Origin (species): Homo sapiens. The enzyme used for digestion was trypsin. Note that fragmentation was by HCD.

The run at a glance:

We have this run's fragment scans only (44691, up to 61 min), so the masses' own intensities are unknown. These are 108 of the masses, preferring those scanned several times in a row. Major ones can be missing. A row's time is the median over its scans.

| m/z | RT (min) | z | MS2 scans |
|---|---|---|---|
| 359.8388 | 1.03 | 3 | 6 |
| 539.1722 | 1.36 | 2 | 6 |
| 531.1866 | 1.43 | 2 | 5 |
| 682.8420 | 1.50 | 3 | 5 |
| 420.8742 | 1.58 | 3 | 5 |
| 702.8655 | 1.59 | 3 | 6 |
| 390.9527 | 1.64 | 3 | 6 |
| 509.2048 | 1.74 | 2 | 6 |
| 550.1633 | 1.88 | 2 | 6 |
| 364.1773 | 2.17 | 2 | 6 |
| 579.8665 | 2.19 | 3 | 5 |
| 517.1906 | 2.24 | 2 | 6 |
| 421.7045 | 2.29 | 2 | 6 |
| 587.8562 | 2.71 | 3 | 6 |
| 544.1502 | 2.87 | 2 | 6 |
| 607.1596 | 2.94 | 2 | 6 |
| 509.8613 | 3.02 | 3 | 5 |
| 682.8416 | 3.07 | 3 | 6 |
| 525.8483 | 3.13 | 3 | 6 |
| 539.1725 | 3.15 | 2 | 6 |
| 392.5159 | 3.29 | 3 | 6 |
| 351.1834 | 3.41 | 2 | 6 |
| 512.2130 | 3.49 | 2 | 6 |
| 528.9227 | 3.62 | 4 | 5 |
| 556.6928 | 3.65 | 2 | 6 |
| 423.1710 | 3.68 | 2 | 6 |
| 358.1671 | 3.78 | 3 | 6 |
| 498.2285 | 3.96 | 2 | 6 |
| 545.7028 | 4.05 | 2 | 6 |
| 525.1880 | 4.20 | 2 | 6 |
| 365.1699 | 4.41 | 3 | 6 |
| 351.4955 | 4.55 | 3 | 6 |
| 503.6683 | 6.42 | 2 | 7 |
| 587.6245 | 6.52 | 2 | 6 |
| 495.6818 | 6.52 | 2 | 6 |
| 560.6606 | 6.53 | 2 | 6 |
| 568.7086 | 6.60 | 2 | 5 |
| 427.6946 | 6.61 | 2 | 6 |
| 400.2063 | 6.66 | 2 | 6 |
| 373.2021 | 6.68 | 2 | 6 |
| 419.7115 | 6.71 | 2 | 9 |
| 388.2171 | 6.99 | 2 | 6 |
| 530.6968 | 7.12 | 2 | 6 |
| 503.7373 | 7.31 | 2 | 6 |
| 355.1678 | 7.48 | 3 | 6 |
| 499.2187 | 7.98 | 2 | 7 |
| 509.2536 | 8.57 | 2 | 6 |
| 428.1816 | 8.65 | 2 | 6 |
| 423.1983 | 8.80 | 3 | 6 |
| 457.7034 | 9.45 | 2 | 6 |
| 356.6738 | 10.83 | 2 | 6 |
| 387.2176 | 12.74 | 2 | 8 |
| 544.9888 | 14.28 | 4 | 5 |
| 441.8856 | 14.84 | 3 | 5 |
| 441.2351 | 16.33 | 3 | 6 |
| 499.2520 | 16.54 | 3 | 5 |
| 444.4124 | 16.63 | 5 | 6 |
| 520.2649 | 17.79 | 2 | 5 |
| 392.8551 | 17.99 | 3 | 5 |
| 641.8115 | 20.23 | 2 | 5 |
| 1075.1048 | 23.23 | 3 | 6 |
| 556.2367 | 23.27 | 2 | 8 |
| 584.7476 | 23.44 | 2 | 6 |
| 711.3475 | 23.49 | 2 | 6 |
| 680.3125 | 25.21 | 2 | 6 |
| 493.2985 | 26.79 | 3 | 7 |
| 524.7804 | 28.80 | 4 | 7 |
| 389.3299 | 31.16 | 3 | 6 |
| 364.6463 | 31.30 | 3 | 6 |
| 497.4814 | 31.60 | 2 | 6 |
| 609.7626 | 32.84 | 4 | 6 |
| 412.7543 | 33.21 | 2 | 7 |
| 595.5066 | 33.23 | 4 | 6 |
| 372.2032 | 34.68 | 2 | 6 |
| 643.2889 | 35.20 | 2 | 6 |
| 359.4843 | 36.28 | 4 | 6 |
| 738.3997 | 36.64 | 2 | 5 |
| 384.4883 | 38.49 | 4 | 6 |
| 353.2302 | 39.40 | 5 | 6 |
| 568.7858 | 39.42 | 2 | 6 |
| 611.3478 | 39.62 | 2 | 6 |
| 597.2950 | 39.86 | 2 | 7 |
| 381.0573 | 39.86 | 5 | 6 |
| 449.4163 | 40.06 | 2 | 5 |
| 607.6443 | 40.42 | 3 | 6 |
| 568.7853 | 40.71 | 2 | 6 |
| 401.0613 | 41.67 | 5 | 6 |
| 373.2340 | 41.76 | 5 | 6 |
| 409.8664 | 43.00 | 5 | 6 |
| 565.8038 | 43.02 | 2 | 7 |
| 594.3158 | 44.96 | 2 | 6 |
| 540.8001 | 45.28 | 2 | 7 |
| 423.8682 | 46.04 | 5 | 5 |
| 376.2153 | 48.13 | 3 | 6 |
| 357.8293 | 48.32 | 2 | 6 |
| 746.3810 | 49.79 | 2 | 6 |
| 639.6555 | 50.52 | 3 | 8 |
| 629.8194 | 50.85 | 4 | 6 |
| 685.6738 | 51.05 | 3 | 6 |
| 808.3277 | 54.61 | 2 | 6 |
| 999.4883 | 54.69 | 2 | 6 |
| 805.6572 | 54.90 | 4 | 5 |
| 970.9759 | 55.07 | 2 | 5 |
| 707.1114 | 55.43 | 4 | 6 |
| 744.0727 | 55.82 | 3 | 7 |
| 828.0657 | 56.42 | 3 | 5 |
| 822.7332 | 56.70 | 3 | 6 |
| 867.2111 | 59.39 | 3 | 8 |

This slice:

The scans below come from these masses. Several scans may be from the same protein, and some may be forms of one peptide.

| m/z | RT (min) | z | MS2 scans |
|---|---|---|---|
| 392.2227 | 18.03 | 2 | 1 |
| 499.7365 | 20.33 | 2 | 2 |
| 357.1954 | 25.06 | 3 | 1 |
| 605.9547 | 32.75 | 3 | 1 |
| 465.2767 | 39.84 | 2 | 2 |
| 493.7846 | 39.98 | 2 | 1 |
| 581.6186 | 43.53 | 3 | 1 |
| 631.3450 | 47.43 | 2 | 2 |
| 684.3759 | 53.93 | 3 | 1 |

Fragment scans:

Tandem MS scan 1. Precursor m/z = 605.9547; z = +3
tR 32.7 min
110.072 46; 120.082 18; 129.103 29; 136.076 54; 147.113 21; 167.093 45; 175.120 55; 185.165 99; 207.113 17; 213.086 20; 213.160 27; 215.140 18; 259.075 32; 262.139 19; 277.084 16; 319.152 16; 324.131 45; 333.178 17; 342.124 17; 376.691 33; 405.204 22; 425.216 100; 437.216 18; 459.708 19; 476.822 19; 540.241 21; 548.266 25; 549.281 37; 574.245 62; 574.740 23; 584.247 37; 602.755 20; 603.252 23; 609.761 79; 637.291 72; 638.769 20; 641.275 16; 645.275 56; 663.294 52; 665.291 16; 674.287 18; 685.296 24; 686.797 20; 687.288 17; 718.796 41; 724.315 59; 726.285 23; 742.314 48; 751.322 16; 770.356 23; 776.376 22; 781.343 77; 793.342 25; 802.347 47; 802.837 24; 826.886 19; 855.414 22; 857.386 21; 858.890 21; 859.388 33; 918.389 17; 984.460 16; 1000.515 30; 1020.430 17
What it could be:
1) VIEH[+57.0215]IM[+15.9949]EDLDTNADK	low, 40%
2) VIE[+57.0215]HIM[+15.9949]EDLDTNADK	very low, 20%
3) VIEHIM[+15.9949]ED[+57.0215]LDTNADK	very low, 5%
4) VIEHIM[+15.9949]E[+57.0215]DLDTNADK	very low, 5%
Positional isomers that this scan does not fully resolve.
Source protein: Protein S100-A9 (S100A9, P06702), if the peptide is right
Peak identities for the first candidate: y1 at 147.11, y2 at 262.14, y3 at 333.18, y3²⁺ at 167.09, y5 at 548.27, y6 at 663.29, y7 at 776.38, y10²⁺ at 584.25, y13²⁺ at 802.35, y14²⁺ at 858.89, b2 at 213.16, y1-H2O at 129.10, y6-H2O at 645.28, y13-H2O²⁺ at 793.34, y14-CH4SO²⁺ at 826.89, a2 at 185.17, int IEH[+57.0215] at 437.22, imm(H) at 110.07, y14²⁺ iso1 at 859.39

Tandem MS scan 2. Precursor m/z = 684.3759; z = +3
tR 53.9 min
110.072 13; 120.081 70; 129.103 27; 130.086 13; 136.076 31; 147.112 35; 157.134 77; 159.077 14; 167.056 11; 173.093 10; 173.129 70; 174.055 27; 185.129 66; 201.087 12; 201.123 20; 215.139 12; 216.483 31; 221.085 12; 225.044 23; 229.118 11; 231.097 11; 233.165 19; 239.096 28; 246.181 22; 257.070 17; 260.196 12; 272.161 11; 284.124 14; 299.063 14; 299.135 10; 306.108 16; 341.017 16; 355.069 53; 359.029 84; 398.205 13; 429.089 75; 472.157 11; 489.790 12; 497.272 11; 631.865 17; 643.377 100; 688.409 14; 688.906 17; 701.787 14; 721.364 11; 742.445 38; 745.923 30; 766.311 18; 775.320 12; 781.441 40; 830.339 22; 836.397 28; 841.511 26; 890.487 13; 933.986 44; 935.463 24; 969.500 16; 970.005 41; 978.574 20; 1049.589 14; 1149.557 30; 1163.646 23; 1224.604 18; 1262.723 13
What it could be:
1) IASW[+31.9898]ADLVNAHVVPGSGVVK	high, 90%
Source protein: Uridine 5'-monophosphate synthase (UMPS, P11172)
Peak identities: y1 at 147.11, y2 at 246.18, y3²⁺ at 173.13, y7 at 643.38, y8 at 742.45, y9 at 841.51, y10 at 978.57, y10²⁺ at 489.79, y12 at 1163.65, y13 at 1262.72, y13²⁺ at 631.87, y14²⁺ at 688.41, y15²⁺ at 745.92, y16²⁺ at 781.44, y17²⁺ at 890.49, y18²⁺ at 933.99, y19²⁺ at 969.50, b2 at 185.13, b3 at 272.16, y1-H2O at 129.10, y1-NH3 at 130.09, a2 at 157.13, int AS at 159.08, int DL-CO at 201.12, int DL at 229.12, int PGSG at 299.14, int SW[+31.9898] at 306.11, int PGSGV at 398.21, int PGSGVV at 497.27, imm(H) at 110.07, y14²⁺ iso1 at 688.91

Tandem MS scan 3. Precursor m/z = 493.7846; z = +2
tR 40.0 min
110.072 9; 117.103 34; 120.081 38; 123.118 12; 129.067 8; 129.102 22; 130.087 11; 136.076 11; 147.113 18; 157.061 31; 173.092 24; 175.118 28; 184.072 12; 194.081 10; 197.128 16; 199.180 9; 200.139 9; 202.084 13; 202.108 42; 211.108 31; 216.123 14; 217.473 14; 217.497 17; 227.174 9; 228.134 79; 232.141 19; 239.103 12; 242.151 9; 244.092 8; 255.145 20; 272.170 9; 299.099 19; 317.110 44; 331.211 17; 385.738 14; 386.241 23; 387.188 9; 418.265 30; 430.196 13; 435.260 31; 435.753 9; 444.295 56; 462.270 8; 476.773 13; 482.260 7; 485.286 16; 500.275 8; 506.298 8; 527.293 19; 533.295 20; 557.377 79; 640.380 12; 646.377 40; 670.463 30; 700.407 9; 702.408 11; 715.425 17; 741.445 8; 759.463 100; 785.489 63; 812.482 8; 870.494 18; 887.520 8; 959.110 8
What it could be:
1) [+57.0215]-GSDIIIVGR	moderate, 70%
Source protein: Uridine 5'-monophosphate synthase (UMPS, P11172), if the peptide is right
Peak identities: y1 at 175.12, y2 at 232.14, y3 at 331.21, y4 at 444.30, y5 at 557.38, y6 at 670.46, y7 at 785.49, b2 at 202.08, b3 at 317.11, b4 at 430.20, b2-H2O at 184.07, b3-H2O at 299.10

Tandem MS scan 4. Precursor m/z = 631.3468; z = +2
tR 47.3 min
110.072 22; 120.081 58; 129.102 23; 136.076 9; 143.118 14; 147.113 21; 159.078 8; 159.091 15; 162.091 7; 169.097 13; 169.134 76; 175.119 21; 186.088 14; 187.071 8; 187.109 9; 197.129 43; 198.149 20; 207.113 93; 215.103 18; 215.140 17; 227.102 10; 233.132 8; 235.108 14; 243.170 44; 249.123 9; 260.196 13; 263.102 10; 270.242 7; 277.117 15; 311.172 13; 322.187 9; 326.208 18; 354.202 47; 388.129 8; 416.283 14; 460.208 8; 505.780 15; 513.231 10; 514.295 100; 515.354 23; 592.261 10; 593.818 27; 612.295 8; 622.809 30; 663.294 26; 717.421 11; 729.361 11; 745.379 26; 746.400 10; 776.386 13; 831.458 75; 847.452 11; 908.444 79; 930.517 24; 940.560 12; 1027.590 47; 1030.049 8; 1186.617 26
What it could be:
1) SFPVNSDVGVLK	very high, 99%
Source protein: Coatomer subunit delta (ARCN1, P48444)
Peak identities: y1 at 147.11, y2 at 260.20, y4 at 416.28, y5 at 515.35, y7 at 717.42, y8 at 831.46, y9 at 930.52, y10 at 1027.59, y10²⁺ at 514.30, b2 at 235.11, y1-H2O at 129.10, y2-NH3 at 243.17, y10-NH3²⁺ at 505.78, a2 at 207.11, int PV-CO at 169.13, int DV-CO at 187.11, int PV at 197.13, int DV at 215.10, int PVN at 311.17, int PVNSD at 513.23, int PVNSDV at 612.30, imm(F) at 120.08

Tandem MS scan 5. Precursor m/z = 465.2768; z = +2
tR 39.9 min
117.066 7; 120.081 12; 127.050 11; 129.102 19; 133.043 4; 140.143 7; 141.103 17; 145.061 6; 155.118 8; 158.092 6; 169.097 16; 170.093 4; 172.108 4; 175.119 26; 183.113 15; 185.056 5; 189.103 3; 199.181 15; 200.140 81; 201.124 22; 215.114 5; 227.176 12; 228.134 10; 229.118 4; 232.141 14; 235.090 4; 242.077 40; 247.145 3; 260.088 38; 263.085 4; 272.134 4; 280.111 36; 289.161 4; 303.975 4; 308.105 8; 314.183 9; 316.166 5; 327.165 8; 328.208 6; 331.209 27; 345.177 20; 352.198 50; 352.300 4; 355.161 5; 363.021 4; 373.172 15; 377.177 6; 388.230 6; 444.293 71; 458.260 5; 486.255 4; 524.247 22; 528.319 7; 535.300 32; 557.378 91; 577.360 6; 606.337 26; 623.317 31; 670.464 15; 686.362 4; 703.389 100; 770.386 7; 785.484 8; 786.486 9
What it could be:
1) GSDIIIVGR	very high, 99%
Source protein: Uridine 5'-monophosphate synthase (UMPS, P11172)
Peak identities: y1 at 175.12, y2 at 232.14, y3 at 331.21, y4 at 444.29, y5 at 557.38, y6 at 670.46, y7 at 785.48, b2 at 145.06, b3 at 260.09, b4 at 373.17, b5 at 486.26, y1-NH3 at 158.09, y2-NH3 at 215.11, y3-NH3 at 314.18, b2-H2O at 127.05, b3-H2O at 242.08, b4-H2O at 355.16, a2 at 117.07, a4 at 345.18, a5 at 458.26

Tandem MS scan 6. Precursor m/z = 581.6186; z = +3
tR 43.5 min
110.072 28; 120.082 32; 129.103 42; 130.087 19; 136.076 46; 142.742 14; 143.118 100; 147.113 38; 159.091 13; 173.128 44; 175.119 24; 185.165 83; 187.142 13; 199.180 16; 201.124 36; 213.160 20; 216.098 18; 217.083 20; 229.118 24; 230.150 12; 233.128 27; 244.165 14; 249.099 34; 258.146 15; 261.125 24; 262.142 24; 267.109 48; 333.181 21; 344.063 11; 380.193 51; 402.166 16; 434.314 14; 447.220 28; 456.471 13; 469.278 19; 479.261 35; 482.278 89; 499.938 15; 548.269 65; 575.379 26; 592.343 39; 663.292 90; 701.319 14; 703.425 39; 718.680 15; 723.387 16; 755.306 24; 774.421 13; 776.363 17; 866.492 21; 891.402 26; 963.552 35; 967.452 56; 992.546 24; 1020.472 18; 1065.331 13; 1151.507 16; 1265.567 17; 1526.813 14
What it could be:
1) VIEHIMEDLDTNADK	very high, 99%
Source protein: Protein S100-A9 (S100A9, P06702)
Peak identities: y1 at 147.11, y2 at 262.14, y3 at 333.18, y4 at 447.22, y5 at 548.27, y6 at 663.29, y8 at 891.40, y10 at 1151.51, y12²⁺ at 701.32, b2 at 213.16, b4 at 479.26, b5 at 592.34, b6 at 723.39, b8 at 967.45, y1-H2O at 129.10, y1-NH3 at 130.09, a2 at 185.17, int IEH at 380.19, imm(H) at 110.07

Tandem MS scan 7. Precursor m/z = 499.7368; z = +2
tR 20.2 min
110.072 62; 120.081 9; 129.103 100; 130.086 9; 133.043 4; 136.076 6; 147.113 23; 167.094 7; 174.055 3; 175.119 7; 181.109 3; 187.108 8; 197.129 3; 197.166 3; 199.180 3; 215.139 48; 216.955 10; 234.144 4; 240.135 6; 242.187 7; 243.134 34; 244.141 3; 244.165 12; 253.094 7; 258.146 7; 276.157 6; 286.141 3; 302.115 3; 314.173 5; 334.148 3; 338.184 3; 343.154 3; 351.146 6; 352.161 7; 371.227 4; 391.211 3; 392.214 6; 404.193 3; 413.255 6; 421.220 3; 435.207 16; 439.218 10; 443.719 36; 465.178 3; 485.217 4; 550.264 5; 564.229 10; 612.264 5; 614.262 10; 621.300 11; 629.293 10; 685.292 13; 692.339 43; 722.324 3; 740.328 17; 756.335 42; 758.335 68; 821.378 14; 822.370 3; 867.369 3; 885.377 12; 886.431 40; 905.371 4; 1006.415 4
What it could be:
1) LEAAEM[+15.9949]YR	very high, 99%
Source protein: Uridine 5'-monophosphate synthase (UMPS, P11172)
Peak identities: y1 at 175.12, y2 at 338.18, y3 at 485.22, y4 at 614.26, y5 at 685.29, y5²⁺ at 343.15, y6 at 756.34, y7 at 885.38, b2 at 243.13, b3 at 314.17, y3-CH4SO at 421.22, y4-CH4SO at 550.26, y5-CH4SO at 621.30, y5-H2O²⁺ at 334.15, y6-CH4SO at 692.34, y7-CH4SO at 821.38, y7-H2O at 867.37, a2 at 215.14, imm(Y) at 136.08

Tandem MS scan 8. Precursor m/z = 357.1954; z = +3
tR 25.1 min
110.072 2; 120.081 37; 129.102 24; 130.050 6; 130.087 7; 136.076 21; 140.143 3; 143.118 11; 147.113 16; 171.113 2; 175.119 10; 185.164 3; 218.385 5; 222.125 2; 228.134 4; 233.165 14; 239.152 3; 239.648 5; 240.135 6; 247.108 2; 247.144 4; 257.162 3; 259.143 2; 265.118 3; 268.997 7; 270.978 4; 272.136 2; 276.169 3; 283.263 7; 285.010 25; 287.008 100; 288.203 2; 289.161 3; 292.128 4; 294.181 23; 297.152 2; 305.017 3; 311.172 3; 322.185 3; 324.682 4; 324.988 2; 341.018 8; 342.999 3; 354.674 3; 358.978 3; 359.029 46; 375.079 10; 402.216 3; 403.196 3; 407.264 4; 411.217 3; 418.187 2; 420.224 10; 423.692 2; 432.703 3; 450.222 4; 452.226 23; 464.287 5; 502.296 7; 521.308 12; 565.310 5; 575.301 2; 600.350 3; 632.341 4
What it could be:
1) KQYEGGIFK	very high, 99%
Source protein: Uridine 5'-monophosphate synthase (UMPS, P11172)
Peak identities: y1 at 147.11, y2 at 294.18, y3 at 407.26, y4 at 464.29, y5 at 521.31, b2 at 257.16, b3 at 420.22, y1-H2O at 129.10, y1-NH3 at 130.09, y2-H2O at 276.17, y6-H2O at 632.34, b2-H2O at 239.15, b2-NH3 at 240.14, b3-H2O at 402.22, b3-NH3 at 403.20, int GGI at 228.13, imm(F) at 120.08, imm(Y) at 136.08

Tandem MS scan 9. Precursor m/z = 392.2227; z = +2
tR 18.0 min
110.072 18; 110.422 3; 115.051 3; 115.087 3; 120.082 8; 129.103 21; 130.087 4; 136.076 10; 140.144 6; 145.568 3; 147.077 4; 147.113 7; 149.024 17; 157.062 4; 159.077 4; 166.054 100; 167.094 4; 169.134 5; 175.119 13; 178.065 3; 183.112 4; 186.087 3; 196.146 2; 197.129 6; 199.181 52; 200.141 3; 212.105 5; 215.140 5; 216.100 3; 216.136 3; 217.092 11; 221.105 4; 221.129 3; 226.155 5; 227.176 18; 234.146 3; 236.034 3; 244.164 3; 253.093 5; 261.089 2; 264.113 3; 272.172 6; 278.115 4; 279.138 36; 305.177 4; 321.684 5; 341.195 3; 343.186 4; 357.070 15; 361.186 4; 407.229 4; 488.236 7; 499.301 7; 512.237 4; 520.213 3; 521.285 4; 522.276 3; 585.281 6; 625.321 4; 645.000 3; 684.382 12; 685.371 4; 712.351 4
What it could be: not identified

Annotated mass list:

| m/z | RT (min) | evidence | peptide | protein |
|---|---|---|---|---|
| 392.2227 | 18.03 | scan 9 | unknown | - |
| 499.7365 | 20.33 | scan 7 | LEAAEM[+15.9949]YR | UMPS |
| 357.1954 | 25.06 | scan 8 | KQYEGGIFK | UMPS |
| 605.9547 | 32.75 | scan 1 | VIEH[+57.0215]IM[+15.9949]EDLDTNADK (only a guess) | S100A9, if the peptide is right |
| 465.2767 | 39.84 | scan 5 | GSDIIIVGR | UMPS |
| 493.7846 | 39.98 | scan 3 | [+57.0215]-GSDIIIVGR (uncertain) | UMPS, if the peptide is right |
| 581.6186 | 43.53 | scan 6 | VIEHIMEDLDTNADK | S100A9 |
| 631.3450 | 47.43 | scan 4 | SFPVNSDVGVLK | ARCN1 |
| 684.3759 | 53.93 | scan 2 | IASW[+31.9898]ADLVNAHVVPGSGVVK | UMPS |

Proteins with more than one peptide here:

- Scans 2, 5, 7 and 8: 4 peptides of Uridine 5'-monophosphate synthase (UMPS, P11172). These scans cover residues 324-352, 443-451 and 460-467 of its 480 residues. Scan 3 may belong here too.